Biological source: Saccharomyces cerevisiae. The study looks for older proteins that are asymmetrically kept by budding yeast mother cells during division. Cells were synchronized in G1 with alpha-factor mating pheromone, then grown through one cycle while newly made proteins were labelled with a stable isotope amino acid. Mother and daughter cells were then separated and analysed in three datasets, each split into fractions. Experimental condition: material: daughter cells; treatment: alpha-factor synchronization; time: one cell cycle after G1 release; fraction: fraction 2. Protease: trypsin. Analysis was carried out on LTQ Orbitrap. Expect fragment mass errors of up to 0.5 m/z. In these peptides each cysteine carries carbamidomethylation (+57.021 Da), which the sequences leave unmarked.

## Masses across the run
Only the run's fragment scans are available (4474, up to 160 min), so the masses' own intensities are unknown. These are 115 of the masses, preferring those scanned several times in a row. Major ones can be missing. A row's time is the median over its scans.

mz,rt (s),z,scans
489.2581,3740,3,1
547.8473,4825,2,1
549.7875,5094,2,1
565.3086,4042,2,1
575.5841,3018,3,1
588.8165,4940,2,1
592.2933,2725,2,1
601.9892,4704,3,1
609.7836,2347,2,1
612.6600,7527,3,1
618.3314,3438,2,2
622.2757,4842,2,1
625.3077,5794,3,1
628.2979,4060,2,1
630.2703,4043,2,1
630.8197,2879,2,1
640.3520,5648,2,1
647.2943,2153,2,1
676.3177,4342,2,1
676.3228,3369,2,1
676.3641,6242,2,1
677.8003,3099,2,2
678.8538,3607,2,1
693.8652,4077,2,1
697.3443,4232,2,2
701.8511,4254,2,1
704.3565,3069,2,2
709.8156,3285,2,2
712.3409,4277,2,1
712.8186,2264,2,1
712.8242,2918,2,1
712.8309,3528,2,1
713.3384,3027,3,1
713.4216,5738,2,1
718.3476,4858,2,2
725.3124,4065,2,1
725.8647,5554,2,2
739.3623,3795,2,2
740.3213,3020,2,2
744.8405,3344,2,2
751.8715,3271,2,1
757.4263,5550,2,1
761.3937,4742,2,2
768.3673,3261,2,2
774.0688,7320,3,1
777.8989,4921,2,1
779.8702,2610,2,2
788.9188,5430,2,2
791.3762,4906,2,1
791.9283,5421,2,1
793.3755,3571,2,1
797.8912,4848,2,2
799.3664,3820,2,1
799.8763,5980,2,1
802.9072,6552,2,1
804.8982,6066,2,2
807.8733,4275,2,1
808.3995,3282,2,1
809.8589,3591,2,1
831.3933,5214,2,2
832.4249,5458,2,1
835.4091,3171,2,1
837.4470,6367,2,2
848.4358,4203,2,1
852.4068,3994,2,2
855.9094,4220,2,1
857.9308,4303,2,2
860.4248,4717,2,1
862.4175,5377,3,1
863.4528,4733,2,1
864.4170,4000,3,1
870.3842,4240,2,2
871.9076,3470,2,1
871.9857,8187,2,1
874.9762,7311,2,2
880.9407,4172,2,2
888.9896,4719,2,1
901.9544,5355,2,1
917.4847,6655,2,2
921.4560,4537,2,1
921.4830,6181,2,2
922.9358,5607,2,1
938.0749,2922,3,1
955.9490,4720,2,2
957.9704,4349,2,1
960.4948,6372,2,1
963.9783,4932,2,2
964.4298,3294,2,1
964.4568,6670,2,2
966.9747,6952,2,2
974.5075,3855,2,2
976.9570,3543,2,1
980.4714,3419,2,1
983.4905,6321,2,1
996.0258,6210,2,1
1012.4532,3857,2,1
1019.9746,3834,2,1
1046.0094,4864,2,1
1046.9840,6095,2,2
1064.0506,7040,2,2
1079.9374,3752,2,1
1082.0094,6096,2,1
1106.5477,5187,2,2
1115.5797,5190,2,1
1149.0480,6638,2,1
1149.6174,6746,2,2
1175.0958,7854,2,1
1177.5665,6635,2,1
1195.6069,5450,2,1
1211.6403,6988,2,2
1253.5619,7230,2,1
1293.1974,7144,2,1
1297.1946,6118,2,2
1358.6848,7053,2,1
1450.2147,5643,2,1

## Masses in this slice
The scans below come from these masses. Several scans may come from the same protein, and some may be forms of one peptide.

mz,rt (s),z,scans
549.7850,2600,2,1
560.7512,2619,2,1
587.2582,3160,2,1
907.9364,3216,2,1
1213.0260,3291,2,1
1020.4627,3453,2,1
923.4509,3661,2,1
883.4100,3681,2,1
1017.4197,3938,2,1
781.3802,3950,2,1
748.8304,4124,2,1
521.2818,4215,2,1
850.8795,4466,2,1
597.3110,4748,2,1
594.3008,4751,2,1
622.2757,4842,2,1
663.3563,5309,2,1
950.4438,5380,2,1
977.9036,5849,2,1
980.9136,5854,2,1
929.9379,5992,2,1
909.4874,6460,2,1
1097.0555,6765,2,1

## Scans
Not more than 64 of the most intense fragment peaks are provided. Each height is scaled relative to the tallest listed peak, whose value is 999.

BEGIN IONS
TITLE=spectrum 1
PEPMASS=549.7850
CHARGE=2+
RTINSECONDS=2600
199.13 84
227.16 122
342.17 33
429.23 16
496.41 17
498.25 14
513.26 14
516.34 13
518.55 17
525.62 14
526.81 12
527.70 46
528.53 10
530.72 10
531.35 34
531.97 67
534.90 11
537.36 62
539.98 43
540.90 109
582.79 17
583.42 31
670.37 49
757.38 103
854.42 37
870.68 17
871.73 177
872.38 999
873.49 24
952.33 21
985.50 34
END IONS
Peak annotations: y5 at 583.42; y6 at 670.37; y7 at 757.38; y8 at 872.38; y9 at 985.50; b2 at 227.16; b3 at 342.17; b4 at 429.23; b5 at 516.34; y8-H2O at 854.42; b5-H2O at 498.25; a2 at 199.13; p-H2O(2+) at 540.90; y8 M+1 at 873.49
Peptide call: IIDSSSDLDK[Label:13C(6)] [99%]

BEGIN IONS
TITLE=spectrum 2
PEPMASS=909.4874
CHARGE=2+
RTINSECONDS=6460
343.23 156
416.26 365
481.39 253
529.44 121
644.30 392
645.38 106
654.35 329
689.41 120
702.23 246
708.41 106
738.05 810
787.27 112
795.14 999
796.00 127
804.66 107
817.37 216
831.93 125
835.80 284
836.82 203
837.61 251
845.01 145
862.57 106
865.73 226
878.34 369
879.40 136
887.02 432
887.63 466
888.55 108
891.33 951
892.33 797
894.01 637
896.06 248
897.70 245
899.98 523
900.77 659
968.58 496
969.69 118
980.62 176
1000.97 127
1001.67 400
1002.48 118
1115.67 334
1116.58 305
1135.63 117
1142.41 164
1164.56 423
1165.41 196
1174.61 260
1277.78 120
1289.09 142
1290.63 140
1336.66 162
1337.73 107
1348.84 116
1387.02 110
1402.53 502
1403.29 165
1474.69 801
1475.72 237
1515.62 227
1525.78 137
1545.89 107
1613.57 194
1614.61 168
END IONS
Peak annotations: y3 at 416.26; y4 at 529.44; y5 at 644.30; y8 at 1001.67; y9 at 1164.56; y10 at 1277.78; b6 at 654.35; b7 at 817.37; b10 at 1174.61; p-H2O(2+) at 900.77; y5 M+1 at 645.38; y8 M+1 at 1002.48; y9 M+1 at 1165.41
Peptide call: VQLEALYDELDILQR [99%]

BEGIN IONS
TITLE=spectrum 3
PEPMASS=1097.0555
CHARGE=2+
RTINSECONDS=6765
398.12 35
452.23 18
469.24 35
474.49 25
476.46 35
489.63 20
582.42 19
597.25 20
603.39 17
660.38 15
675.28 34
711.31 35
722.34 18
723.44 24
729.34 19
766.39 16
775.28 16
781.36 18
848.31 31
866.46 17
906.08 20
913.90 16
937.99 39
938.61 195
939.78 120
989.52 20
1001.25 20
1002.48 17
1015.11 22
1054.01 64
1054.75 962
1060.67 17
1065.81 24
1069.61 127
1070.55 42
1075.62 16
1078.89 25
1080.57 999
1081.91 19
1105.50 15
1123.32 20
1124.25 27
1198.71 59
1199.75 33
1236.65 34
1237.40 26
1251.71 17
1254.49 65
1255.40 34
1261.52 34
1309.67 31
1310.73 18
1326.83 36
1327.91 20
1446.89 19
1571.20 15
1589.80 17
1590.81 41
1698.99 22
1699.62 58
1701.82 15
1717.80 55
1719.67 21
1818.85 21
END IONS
Peak annotations: y4 at 476.46; b16 at 1717.80; b17 at 1818.85; y13-H2O(2+) at 723.44; a15 at 1590.81
Peptide call: TVLTDAEVIESEMISVTPMK [90%]

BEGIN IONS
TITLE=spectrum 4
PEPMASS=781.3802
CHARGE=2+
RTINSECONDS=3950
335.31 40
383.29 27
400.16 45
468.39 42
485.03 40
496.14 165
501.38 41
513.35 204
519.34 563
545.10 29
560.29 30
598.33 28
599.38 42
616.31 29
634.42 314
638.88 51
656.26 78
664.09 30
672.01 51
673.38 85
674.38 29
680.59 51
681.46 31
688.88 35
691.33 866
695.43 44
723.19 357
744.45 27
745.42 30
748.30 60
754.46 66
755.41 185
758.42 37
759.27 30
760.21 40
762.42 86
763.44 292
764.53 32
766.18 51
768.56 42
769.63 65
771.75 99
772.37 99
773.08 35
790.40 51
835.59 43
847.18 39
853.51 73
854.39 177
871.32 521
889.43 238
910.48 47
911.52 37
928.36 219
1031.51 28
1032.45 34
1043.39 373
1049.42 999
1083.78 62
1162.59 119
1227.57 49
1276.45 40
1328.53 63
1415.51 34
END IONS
Peak annotations: y3 at 335.31; y5 at 519.34; y6 at 634.42; y7 at 691.33; y8 at 790.40; y9 at 889.43; y10 at 1049.42; y11 at 1162.59; y12(2+) at 638.88; y13(2+) at 695.43; b4 at 400.16; b5 at 513.35; b6 at 673.38; b8 at 871.32; b9 at 928.36; b10 at 1043.39; b12 at 1227.57; b13 at 1328.53; b14 at 1415.51; y5-H2O at 501.38; y6-H2O at 616.31; y10-H2O at 1031.51; y10-NH3 at 1032.45; b4-NH3 at 383.29; b5-NH3 at 496.14; b6-NH3 at 656.26; b7-H2O at 754.46; b7-NH3 at 755.41; b8-H2O at 853.51; b8-NH3 at 854.39; b9-H2O at 910.48
Peptide call: GDINICVVGDPSTSK [99%]

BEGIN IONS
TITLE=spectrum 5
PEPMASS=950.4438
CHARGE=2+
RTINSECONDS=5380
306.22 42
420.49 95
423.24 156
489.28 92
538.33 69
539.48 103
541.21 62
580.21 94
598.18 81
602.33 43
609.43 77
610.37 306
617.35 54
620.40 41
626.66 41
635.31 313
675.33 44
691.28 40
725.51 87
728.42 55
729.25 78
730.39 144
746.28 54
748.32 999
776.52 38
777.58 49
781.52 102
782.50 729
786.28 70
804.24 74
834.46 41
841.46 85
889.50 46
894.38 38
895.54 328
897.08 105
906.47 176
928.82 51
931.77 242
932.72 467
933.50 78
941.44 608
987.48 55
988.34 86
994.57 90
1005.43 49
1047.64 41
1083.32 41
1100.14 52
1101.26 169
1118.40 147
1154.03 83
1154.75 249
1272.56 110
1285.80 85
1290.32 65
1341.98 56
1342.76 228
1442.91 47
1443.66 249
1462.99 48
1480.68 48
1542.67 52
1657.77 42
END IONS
Peak annotations: y4 at 539.48; y5 at 610.37; y6 at 725.51; y7 at 782.50; y8 at 895.54; y9 at 994.57; y10 at 1154.75; y11 at 1285.80; y12 at 1342.76; y13 at 1443.66; y14 at 1542.67; y15 at 1657.77; b7 at 746.28; b8 at 906.47; b9 at 1005.43; b10 at 1118.40; b5-NH3 at 541.21; b6-NH3 at 598.18; b7-H2O at 728.42; b7-NH3 at 729.25; b8-NH3 at 889.50; b9-H2O at 987.48; b9-NH3 at 988.34; b12-H2O at 1272.56; p-H2O(2+) at 941.44
Peptide call: QNDVTGMCVIGDALNMR[Label:13C(6)] [99%]

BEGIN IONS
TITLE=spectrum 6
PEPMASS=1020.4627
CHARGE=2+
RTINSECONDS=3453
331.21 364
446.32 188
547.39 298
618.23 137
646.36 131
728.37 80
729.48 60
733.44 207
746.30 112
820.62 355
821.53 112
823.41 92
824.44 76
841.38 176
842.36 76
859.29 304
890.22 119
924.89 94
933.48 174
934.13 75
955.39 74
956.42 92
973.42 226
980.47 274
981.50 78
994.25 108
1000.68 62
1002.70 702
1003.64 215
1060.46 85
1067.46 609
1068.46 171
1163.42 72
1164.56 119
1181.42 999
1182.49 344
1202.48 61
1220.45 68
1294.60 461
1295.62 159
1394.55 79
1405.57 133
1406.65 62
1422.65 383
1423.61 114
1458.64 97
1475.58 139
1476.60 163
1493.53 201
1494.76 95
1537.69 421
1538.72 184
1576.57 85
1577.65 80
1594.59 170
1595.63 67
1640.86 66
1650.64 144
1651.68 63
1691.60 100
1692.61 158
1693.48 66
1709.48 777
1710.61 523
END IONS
Peak annotations: y3 at 331.21; y4 at 446.32; y5 at 547.39; y6 at 646.36; y7 at 733.44; y8 at 820.62; y9 at 980.47; y10 at 1067.46; y11 at 1181.42; y12 at 1294.60; y13 at 1422.65; y14 at 1537.69; y15 at 1650.64; y16(2+) at 890.22; y17(2+) at 933.48; b6 at 618.23; b7 at 746.30; b8 at 859.29; b9 at 973.42; b10 at 1060.46; b11 at 1220.45; b13 at 1394.55; b14 at 1493.53; b15 at 1594.59; b16 at 1709.48; y11-H2O at 1163.42; y11-NH3 at 1164.56; y13-NH3 at 1405.57; b7-H2O at 728.37; b8-H2O at 841.38; b9-H2O at 955.39; b9-NH3 at 956.42; b11-H2O at 1202.48; b14-H2O at 1475.58; b14-NH3 at 1476.60; b15-H2O at 1576.57; b16-H2O at 1691.60; b16-NH3 at 1692.61; y8 M+1 at 821.53; y9 M+1 at 981.50; y10 M+1 at 1068.46; y11 M+1 at 1182.49; y12 M+1 at 1295.62; y13-NH3 M+1 at 1406.65; y13 M+1 at 1423.61; y14 M+1 at 1538.72; b15 M+1 at 1595.63; y15 M+1 at 1651.68; b16-NH3 M+1 at 1693.48; b16 M+1 at 1710.61
Peptide call: SSSQLDQLNSCSSVTDPSK [99%]

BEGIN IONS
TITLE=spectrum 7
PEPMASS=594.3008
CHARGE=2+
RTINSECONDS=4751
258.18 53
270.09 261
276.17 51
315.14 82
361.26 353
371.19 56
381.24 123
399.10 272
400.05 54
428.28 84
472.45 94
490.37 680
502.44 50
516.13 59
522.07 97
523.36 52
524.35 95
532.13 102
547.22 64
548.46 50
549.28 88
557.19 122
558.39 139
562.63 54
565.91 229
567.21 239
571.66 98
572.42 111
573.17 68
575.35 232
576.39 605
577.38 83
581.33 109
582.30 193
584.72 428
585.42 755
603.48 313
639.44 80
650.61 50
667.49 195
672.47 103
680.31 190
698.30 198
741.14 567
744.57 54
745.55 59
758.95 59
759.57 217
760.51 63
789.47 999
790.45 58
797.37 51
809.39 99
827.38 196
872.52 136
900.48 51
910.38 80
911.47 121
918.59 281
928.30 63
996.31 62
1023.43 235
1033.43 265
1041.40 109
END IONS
Peak annotations: y3 at 361.26; y4 at 490.37; y5 at 603.48; y6 at 789.47; y7 at 918.59; y8 at 1033.43; y9(2+) at 565.91; b3 at 270.09; b4 at 399.10; b6 at 698.30; b7 at 827.38; b8 at 928.30; b9 at 1041.40; b4-H2O at 381.24; b5-H2O at 567.21; b6-H2O at 680.31; b7-H2O at 809.39; b8-H2O at 910.38; b9-H2O at 1023.43; a4 at 371.19; p-H2O(2+) at 585.42; b4 M+1 at 400.05; y6 M+1 at 790.45
Peptide call: GPDEWLETIK [99%]

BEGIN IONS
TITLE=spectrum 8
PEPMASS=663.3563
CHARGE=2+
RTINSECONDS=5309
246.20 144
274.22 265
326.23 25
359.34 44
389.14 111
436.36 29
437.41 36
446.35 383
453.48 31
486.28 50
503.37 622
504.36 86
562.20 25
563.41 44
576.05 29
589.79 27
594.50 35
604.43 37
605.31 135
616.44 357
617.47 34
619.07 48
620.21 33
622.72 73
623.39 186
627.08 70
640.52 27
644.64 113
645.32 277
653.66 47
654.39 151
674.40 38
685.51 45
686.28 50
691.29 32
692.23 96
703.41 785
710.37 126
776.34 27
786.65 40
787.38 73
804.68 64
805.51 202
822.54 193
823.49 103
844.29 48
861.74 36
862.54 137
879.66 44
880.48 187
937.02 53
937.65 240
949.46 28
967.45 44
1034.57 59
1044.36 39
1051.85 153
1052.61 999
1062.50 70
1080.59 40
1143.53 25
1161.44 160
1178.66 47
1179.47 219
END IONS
Peak annotations: y8 at 822.54; y9 at 937.65; y10 at 1052.61; b2 at 274.22; b3 at 389.14; y6-H2O at 604.43; y8-NH3 at 805.51; y10-H2O at 1034.57; b4-H2O at 486.28; b6-H2O at 686.28; a2 at 246.20; p-H2O(2+) at 654.39; y8 M+1 at 823.49
Peptide call: SWDDLSIGSIVK[Label:13C(6)] [99%]

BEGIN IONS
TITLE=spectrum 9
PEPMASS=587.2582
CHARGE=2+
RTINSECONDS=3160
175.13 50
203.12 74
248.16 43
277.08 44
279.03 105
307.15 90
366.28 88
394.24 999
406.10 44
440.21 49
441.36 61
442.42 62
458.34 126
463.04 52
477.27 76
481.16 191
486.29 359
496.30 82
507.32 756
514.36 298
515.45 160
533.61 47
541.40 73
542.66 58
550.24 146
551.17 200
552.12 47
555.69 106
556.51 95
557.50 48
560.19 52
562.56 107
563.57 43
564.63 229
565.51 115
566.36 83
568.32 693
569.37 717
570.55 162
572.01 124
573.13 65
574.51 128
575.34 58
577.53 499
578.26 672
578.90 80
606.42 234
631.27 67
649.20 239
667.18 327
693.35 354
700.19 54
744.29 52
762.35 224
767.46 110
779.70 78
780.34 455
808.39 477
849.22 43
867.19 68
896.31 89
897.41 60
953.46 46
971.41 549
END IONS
Peak annotations: y2 at 307.15; y3 at 394.24; y4 at 507.32; y5 at 606.42; y6 at 693.35; y7 at 808.39; y8 at 971.41; y8(2+) at 486.29; b2 at 203.12; b3 at 366.28; b4 at 481.16; b5 at 568.32; b6 at 667.18; b7 at 780.34; y8-H2O at 953.46; y8-H2O(2+) at 477.27; b5-H2O at 550.24; b6-H2O at 649.20; b7-H2O at 762.35; a2 at 175.13; p-H2O(2+) at 578.26
Peptide call: SDYDSVISCK [99%]

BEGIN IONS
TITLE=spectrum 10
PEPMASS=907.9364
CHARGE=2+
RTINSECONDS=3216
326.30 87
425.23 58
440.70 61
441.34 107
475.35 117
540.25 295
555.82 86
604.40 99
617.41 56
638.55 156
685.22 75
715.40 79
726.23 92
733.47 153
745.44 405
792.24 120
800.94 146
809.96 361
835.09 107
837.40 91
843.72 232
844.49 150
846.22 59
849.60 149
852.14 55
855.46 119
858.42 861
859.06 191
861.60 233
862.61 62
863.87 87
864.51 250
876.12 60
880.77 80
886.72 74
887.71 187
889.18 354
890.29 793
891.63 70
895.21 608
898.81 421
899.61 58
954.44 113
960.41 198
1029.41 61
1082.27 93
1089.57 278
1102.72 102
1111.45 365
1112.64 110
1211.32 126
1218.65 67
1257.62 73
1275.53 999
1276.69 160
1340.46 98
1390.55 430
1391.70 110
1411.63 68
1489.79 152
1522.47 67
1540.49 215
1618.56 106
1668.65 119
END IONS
Peak annotations: y4 at 475.35; y5 at 604.40; y6 at 733.47; y7 at 861.60; y8 at 960.41; y9 at 1089.57; y10 at 1218.65; y11 at 1275.53; y11(2+) at 638.55; y12 at 1390.55; y13 at 1489.79; y13(2+) at 745.44; y14 at 1618.56; y14(2+) at 809.96; y15(2+) at 858.42; b3 at 326.30; b4 at 425.23; b5 at 540.25; b7 at 726.23; b8 at 855.46; b9 at 954.44; b10 at 1082.27; b11 at 1211.32; b12 at 1340.46; b13 at 1411.63; b14 at 1540.49; b15 at 1668.65; b15(2+) at 835.09; y6-H2O at 715.40; y11-H2O at 1257.62; y14-H2O(2+) at 800.94; y15-H2O(2+) at 849.60; b8-H2O at 837.40; b14-H2O at 1522.47; p-H2O(2+) at 898.81; y7 M+1 at 862.61; y11 M+1 at 1276.69; y12 M+1 at 1391.70
Peptide call: VPEVDGEEVQEEAEKK [99%]

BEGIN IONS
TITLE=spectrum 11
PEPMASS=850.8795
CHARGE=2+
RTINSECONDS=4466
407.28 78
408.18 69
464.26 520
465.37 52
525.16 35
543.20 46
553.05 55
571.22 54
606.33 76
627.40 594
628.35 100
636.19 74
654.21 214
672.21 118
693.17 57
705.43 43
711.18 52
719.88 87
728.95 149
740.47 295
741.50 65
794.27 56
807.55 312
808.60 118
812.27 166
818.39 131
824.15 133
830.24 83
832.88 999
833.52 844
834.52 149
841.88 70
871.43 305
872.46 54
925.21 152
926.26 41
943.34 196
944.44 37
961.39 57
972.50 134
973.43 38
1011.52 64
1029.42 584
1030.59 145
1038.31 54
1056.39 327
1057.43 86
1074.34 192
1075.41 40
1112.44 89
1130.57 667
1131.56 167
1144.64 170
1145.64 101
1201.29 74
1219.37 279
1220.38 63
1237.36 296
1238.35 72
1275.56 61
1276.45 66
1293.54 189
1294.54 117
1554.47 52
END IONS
Peak annotations: y3 at 407.28; y4 at 464.26; y5 at 627.40; y6 at 740.47; y7 at 871.43; y8 at 972.50; y9 at 1029.42; y10 at 1130.57; y11 at 1293.54; y12(2+) at 728.95; b4 at 571.22; b5 at 672.21; b7 at 830.24; b8 at 961.39; b9 at 1074.34; b10 at 1237.36; y9-H2O at 1011.52; y10-H2O at 1112.44; y11-H2O at 1275.56; y12-H2O(2+) at 719.88; b4-H2O at 553.05; b5-H2O at 654.21; b6-H2O at 711.18; b7-H2O at 812.27; b8-H2O at 943.34; b9-H2O at 1056.39; b10-H2O at 1219.37; a4 at 543.20; p-H2O(2+) at 841.88; y4 M+1 at 465.37; y5 M+1 at 628.35; y6 M+1 at 741.50; y7 M+1 at 872.46; b8-H2O M+1 at 944.44; y8 M+1 at 973.43; y9 M+1 at 1030.59; b9-H2O M+1 at 1057.43; b9 M+1 at 1075.41; y10 M+1 at 1131.56; b10-H2O M+1 at 1220.38; b10 M+1 at 1238.35
Peptide call: EDYYTGTMIYGPYK [99%]

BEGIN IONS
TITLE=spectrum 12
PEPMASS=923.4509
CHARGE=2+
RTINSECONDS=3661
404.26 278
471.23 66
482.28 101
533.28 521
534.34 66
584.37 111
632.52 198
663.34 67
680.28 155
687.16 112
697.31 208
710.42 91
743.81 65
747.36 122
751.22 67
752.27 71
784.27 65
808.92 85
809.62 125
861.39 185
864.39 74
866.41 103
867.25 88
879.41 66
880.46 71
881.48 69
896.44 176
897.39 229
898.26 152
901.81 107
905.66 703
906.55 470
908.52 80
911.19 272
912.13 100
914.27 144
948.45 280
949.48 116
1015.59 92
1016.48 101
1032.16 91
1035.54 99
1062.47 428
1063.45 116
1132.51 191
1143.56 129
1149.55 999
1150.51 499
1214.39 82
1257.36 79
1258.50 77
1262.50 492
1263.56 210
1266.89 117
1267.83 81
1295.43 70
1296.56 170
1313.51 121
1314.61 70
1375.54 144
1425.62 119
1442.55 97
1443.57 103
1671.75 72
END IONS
Peak annotations: y3 at 404.26; y4 at 533.28; y6 at 747.36; y7 at 861.39; y8 at 948.45; y9 at 1062.47; y10 at 1149.55; y11 at 1262.50; y12 at 1375.54; y13(2+) at 752.27; b4 at 471.23; b5 at 584.37; b6 at 697.31; b7 at 784.27; b12 at 1313.51; b13 at 1442.55; b15 at 1671.75; y10-NH3 at 1132.51; b6-NH3 at 680.28; b8-H2O at 880.46; b12-NH3 at 1296.56; b13-NH3 at 1425.62; p-H2O(2+) at 914.27; y4 M+1 at 534.34; y8 M+1 at 949.48; y9 M+1 at 1063.45; y10 M+1 at 1150.51; y11 M+1 at 1263.56; b12 M+1 at 1314.61; b13 M+1 at 1443.57
Peptide call: LNDQLLSNSNDVETQR [99%]

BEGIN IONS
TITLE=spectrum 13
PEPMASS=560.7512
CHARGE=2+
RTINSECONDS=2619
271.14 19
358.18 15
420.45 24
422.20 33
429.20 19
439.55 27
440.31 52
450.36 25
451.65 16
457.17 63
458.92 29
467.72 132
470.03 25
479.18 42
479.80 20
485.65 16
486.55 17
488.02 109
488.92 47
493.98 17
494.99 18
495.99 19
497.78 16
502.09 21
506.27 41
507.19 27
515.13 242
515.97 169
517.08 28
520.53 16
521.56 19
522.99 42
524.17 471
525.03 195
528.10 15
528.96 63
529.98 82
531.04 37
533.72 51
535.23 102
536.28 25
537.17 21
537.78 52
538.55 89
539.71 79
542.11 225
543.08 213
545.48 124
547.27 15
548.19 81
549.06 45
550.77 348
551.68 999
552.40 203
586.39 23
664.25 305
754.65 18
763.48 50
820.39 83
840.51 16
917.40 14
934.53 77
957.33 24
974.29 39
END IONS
Peak annotations: y4 at 535.23; y5 at 664.25; y6 at 763.48; y7 at 820.39; y8 at 934.53; y8(2+) at 467.72; b5 at 457.17; b9 at 974.29; b9-NH3 at 957.33; p-H2O(2+) at 551.68; y4 M+1 at 536.28
Peptide call: GENGVEDCLK [99%]

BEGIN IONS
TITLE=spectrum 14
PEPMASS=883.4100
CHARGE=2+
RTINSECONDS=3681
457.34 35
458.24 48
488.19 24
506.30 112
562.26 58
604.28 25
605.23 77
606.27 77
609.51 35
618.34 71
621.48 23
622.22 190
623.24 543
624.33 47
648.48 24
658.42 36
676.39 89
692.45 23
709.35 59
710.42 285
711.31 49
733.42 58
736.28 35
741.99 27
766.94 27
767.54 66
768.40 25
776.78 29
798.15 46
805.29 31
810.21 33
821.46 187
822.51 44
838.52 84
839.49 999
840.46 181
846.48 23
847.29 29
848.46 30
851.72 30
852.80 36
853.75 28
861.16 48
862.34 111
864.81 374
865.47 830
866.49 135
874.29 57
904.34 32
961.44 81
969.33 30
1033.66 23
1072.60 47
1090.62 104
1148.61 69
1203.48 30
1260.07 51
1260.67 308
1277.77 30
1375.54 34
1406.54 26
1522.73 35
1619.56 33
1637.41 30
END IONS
Peak annotations: y5 at 618.34; y6 at 733.42; y7 at 862.34; y8 at 961.44; y9 at 1090.62; y11 at 1260.67; y13 at 1522.73; b4 at 506.30; b6 at 676.39; b7 at 805.29; b9 at 1033.66; b10 at 1148.61; b11 at 1277.77; b12 at 1406.54; y9-H2O at 1072.60; b4-H2O at 488.19; b6-H2O at 658.42; a6 at 648.48
Peptide call: KDFDGIEVEDEENVK [99%]

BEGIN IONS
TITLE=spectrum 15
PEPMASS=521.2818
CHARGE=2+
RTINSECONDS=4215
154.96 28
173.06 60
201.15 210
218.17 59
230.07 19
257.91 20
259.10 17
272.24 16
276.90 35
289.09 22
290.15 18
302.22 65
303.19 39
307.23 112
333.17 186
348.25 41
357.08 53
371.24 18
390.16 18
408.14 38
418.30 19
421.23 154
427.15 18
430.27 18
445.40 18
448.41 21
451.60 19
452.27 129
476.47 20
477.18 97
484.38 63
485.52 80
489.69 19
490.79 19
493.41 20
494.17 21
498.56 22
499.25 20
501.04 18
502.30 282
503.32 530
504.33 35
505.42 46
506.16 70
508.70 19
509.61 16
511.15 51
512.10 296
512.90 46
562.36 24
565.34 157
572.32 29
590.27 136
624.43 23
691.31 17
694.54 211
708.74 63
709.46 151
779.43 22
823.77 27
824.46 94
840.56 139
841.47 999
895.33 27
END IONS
Peak annotations: y4 at 452.27; y5 at 565.34; y6 at 694.54; y7 at 841.47; y7(2+) at 421.23; b2 at 201.15; b4 at 477.18; b5 at 590.27; y7-NH3 at 824.46; b5-H2O at 572.32; a2 at 173.06; a5 at 562.36; p-H2O(2+) at 512.10
Peptide call: AEFEILDAK[Label:13C(6)] [99%]

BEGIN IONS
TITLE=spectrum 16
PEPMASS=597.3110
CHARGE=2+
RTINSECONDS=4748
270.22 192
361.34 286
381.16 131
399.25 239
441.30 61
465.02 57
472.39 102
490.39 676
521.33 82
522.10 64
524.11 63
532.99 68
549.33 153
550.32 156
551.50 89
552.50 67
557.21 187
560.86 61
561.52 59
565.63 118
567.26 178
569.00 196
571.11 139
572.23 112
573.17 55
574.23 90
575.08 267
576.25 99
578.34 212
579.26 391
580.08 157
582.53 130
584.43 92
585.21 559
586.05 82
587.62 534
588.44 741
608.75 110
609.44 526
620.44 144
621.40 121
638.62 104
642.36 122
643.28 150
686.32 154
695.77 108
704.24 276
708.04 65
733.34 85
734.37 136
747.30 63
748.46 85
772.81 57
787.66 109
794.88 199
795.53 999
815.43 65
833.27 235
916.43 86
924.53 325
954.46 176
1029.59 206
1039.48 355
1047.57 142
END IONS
Compared with scan 7, the neutral mass is about 6.02 Da heavier. The peaks in common include that scan's b3 and b4. Shifted by that mass, divided by the ion's charge: that scan's y5 to 609.44, y6 to 795.53, y7 to 924.53, y8 to 1039.48, y9(2+) to 569.00.
Peak annotations: y5 at 609.44; y6 at 795.53; y7 at 924.53; y8 at 1039.48; y9(2+) at 569.00; b3 at 270.22; b4 at 399.25; b5 at 585.21; b4-H2O at 381.16; b5-H2O at 567.26; p-H2O(2+) at 588.44; b5 M+1 at 586.05
Peptide call: GPDEWLETIK[Label:13C(6)] [99%]

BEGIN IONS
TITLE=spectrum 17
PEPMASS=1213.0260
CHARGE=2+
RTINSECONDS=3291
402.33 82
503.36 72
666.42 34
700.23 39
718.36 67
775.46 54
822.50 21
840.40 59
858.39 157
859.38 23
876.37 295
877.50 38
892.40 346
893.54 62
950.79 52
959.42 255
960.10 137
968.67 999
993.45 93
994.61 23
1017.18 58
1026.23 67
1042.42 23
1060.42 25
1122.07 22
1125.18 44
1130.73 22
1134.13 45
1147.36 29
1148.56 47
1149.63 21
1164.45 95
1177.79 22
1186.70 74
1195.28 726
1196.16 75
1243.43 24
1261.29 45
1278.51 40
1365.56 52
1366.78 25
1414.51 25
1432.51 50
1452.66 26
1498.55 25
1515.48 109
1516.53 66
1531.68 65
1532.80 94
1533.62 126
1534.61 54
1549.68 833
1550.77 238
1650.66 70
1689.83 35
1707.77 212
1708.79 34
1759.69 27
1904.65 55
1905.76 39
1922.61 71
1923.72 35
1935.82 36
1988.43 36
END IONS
Peak annotations: y4 at 402.33; y5 at 503.36; y6 at 666.42; y8 at 892.40; y9 at 993.45; y11 at 1164.45; y12 at 1278.51; y13 at 1365.56; y14 at 1452.66; y15 at 1549.68; y16 at 1650.66; y17 at 1707.77; y19 at 1935.82; y19(2+) at 968.67; y20(2+) at 1026.23; y22(2+) at 1134.13; b7 at 718.36; b9 at 876.37; b11 at 1060.42; b12 at 1147.36; b13 at 1261.29; b15 at 1432.51; b16 at 1533.62; b18 at 1759.69; b19 at 1922.61; y15-H2O at 1531.68; y15-NH3 at 1532.80; y17-H2O at 1689.83; y19-H2O(2+) at 959.42; b7-H2O at 700.23; b9-H2O at 858.39; b11-H2O at 1042.42; b13-H2O at 1243.43; b15-H2O at 1414.51; b16-H2O at 1515.48; b19-H2O at 1904.65; b9-H2O M+1 at 859.38; b9 M+1 at 877.50; y8 M+1 at 893.54; y9 M+1 at 994.61; b16 M+1 at 1534.61; y15 M+1 at 1550.77; y17 M+1 at 1708.79; b19 M+1 at 1923.72
Peptide call: ASSEDPMGTPSSNGNTPEYTPASK [99%]

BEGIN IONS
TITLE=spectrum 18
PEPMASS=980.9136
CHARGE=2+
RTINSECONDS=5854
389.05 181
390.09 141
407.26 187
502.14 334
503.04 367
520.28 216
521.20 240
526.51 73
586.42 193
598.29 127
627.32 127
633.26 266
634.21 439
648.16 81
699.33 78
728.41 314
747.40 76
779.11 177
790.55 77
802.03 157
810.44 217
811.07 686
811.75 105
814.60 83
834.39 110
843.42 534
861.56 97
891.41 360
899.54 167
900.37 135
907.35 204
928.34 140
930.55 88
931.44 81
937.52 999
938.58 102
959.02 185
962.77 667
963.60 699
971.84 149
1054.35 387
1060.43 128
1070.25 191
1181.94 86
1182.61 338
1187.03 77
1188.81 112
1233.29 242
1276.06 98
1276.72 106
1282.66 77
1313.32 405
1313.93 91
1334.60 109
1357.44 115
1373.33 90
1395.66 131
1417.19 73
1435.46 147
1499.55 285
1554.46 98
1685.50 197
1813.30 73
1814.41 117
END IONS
Peak annotations: y5 at 627.32; y6 at 728.41; y7 at 891.41; y8 at 1054.35; y9 at 1182.61; y10 at 1313.32; y12 at 1499.55; y13 at 1685.50; y13(2+) at 843.42; b5 at 648.16; b6 at 779.11; b7 at 907.35; b8 at 1070.25; b9 at 1233.29; b10 at 1334.60; b11 at 1435.46; y13-H2O(2+) at 834.39; b11-H2O at 1417.19; p-H2O(2+) at 971.84
Peptide call: DCWGEMQYYTTLMEK[Label:13C(6)] [99%]

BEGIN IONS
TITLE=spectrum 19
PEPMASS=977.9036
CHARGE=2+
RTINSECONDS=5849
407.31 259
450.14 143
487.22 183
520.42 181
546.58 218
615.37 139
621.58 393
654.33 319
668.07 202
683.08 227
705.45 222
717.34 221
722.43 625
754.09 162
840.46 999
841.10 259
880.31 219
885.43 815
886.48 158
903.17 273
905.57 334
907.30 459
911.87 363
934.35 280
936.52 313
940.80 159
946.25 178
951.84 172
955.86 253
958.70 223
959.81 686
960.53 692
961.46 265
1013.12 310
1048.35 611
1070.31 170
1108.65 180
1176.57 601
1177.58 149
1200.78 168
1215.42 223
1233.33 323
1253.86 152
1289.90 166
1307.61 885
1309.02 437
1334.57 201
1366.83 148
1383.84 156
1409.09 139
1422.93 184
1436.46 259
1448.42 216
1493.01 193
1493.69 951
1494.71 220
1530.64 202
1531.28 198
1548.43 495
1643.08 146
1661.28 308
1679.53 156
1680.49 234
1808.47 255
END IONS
Relative to scan 18, the neutral mass is about 6.02 Da lighter. Shared peaks include that scan's b7, b8, b9 and b10. Shifted by that mass: that scan's y5 to 621.58, y6 to 722.43, y7 to 885.43, y8 to 1048.35, y9 to 1176.57.
Peak annotations: y3 at 407.31; y4 at 520.42; y5 at 621.58; y6 at 722.43; y7 at 885.43; y8 at 1048.35; y9 at 1176.57; y10 at 1307.61; y10(2+) at 654.33; y11 at 1436.46; y12 at 1493.69; y13(2+) at 840.46; b7 at 907.30; b8 at 1070.31; b9 at 1233.33; b10 at 1334.57; b12 at 1548.43; b14 at 1808.47; y6-NH3 at 705.45; b9-H2O at 1215.42; b12-H2O at 1530.64; b13 or y13 at 1679.53; y7 M+1 at 886.48; y9 M+1 at 1177.58; y12 M+1 at 1494.71
Peptide call: DCWGEMQYYTTLMEK [99%]

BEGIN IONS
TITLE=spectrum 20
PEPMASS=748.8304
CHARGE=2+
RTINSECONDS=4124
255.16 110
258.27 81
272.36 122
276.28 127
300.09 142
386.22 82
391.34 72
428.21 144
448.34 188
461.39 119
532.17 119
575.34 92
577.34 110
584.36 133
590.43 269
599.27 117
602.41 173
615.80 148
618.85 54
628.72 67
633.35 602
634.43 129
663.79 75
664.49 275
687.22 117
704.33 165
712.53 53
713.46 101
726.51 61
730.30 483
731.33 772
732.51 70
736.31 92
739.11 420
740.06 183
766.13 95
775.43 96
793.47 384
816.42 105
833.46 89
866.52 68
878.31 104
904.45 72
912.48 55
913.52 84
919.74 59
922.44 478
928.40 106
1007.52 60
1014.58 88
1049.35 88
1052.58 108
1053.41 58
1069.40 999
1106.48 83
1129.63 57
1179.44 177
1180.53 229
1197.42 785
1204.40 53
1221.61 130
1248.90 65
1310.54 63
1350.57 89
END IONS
Peak annotations: y2 at 276.28; y3 at 391.34; y4 at 448.34; y5 at 577.34; y6 at 664.49; y7 at 793.47; y8 at 922.44; y9 at 1069.40; y10 at 1197.42; y10(2+) at 599.27; y11 at 1310.54; b2 at 300.09; b3 at 428.21; b4 at 575.34; b5 at 704.33; b6 at 833.46; b8 at 1049.35; b9 at 1106.48; b10 at 1221.61; b11 at 1350.57; y2-H2O at 258.27; y7-H2O at 775.43; y8-H2O at 904.45; y10-NH3 at 1180.53; b5-NH3 at 687.22; b6-NH3 at 816.42; b10-NH3 at 1204.40; a2 at 272.36
Peptide call: WLQFEESEGDEK [99%]

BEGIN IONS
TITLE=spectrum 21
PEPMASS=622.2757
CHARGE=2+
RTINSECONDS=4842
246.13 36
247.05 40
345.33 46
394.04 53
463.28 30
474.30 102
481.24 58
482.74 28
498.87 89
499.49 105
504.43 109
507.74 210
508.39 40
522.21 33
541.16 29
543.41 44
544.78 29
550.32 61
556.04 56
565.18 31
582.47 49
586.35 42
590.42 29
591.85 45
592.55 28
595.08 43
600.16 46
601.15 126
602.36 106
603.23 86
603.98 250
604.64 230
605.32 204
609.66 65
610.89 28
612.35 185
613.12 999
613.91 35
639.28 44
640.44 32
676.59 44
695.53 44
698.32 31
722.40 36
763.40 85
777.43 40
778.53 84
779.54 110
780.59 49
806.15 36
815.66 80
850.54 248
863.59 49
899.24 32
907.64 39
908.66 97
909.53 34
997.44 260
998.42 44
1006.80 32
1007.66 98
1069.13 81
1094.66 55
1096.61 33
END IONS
Peak annotations: y2 at 246.13; y3 at 345.33; y4 at 474.30; y5 at 605.32; y7 at 763.40; y8 at 850.54; y9 at 997.44; y9(2+) at 499.49; b2 at 247.05; b3 at 394.04; b4 at 481.24; b6 at 639.28; b8 at 899.24; b4-H2O at 463.28; b5-H2O at 550.32; p-H2O(2+) at 613.12
Peptide call: DMFSSAMEVAR [99%]

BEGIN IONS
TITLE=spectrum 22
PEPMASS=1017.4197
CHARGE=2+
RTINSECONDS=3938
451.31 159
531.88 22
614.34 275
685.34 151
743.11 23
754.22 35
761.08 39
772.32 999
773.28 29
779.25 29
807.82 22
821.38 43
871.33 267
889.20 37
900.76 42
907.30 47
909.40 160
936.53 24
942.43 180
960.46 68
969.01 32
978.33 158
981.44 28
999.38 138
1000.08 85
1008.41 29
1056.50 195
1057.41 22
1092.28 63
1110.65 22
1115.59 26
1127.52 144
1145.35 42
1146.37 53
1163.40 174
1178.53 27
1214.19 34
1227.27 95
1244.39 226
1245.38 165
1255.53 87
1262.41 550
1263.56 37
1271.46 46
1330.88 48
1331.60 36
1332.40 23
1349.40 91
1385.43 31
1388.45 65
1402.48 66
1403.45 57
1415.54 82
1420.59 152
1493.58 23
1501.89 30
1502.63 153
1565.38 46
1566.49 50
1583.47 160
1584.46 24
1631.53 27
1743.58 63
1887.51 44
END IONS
Peak annotations: y4 at 451.31; y5 at 614.34; y6 at 685.34; y7 at 772.32; y8 at 871.33; y9 at 942.43; y10 at 1056.50; y11 at 1127.52; y12 at 1255.53; y13 at 1415.54; y14 at 1502.63; y15 at 1631.53; y16(2+) at 909.40; b6 at 779.25; b7 at 907.30; b8 at 978.33; b9 at 1092.28; b10 at 1163.40; b11 at 1262.41; b12 at 1349.40; b13 at 1420.59; b15 at 1743.58; y7-H2O at 754.22; b7-H2O at 889.20; b10-H2O at 1145.35; b10-NH3 at 1146.37; b11-H2O at 1244.39; b12-H2O at 1331.60; b13-H2O at 1402.48; p-H2O(2+) at 1008.41; y7 M+1 at 773.28; y10 M+1 at 1057.41; b11-H2O M+1 at 1245.38; b11 M+1 at 1263.56
Peptide call: DTWESCQANAVSAYCGSK [99%]

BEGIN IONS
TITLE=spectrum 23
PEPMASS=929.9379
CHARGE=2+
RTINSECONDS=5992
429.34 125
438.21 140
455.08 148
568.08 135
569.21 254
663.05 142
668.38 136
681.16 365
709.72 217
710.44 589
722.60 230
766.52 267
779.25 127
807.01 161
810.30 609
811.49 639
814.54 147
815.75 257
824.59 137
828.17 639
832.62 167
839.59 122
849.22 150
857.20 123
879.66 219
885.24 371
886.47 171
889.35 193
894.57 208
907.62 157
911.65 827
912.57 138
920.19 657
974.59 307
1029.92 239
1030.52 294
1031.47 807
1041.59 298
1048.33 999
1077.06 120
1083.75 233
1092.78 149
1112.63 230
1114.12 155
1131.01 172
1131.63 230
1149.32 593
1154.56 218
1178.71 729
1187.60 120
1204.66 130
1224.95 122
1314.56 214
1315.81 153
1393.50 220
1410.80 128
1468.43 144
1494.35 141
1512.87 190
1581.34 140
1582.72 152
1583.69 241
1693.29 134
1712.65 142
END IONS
Peak annotations: y6 at 710.44; y7 at 811.49; y8 at 974.59; y9 at 1031.47; y10 at 1178.71; y13(2+) at 815.75; b5 at 681.16; b6 at 828.17; b7 at 885.24; b8 at 1048.33; b9 at 1149.32; b11 at 1393.50; b5-H2O at 663.05; b6-H2O at 810.30
Peptide call: DICEYFGYTPFLAEK[Label:13C(6)] [99%]

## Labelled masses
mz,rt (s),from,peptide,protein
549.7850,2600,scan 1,IIDSSSDLDK[Label:13C(6)],CDC60
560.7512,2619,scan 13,GENGVEDCLK,ILS1
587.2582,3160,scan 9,SDYDSVISCK,NUP120
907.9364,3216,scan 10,VPEVDGEEVQEEAEKK,DEF1
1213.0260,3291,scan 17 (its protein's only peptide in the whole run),ASSEDPMGTPSSNGNTPEYTPASK,MSO1 (rests on one peptide)
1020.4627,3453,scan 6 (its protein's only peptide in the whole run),SSSQLDQLNSCSSVTDPSK,SCH9 (rests on one peptide)
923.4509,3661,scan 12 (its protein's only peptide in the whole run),LNDQLLSNSNDVETQR,MAD1 (rests on one peptide)
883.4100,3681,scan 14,KDFDGIEVEDEENVK,MTR4
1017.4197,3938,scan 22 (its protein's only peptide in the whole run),DTWESCQANAVSAYCGSK,YGL039W (rests on one peptide)
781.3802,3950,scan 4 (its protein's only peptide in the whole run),GDINICVVGDPSTSK,MCM6 (rests on one peptide)
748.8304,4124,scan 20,WLQFEESEGDEK,RRP5
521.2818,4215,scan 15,AEFEILDAK[Label:13C(6)],PIM1
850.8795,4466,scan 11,EDYYTGTMIYGPYK,CDC60
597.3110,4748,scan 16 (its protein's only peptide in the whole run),GPDEWLETIK[Label:13C(6)],SIT4 (rests on one peptide)
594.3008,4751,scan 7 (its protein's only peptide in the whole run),GPDEWLETIK,SIT4 (rests on one peptide)
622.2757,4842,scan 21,DMFSSAMEVAR,BMS1
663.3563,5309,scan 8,SWDDLSIGSIVK[Label:13C(6)],RRP5
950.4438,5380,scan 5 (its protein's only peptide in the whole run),QNDVTGMCVIGDALNMR[Label:13C(6)],ERG1 (rests on one peptide)
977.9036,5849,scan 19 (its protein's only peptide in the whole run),DCWGEMQYYTTLMEK,MNN10 (rests on one peptide)
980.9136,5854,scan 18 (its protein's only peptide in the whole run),DCWGEMQYYTTLMEK[Label:13C(6)],MNN10 (rests on one peptide)
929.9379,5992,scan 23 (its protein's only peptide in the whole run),DICEYFGYTPFLAEK[Label:13C(6)],NOP2 (rests on one peptide)
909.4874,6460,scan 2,VQLEALYDELDILQR,CMK1
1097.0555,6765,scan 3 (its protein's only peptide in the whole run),TVLTDAEVIESEMISVTPMK,PBY1 (rests on one peptide)

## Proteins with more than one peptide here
- Scans 1 and 11: 2 peptides of Leucine--tRNA ligase, cytoplasmic (CDC60, P26637). These scans cover residues 295-304 and 486-499 of its 1090 residues.
- Scans 8 and 20: 2 peptides of rRNA biogenesis protein RRP5 (RRP5, Q05022). These scans cover residues 888-899 and 1695-1706 of its 1729 residues.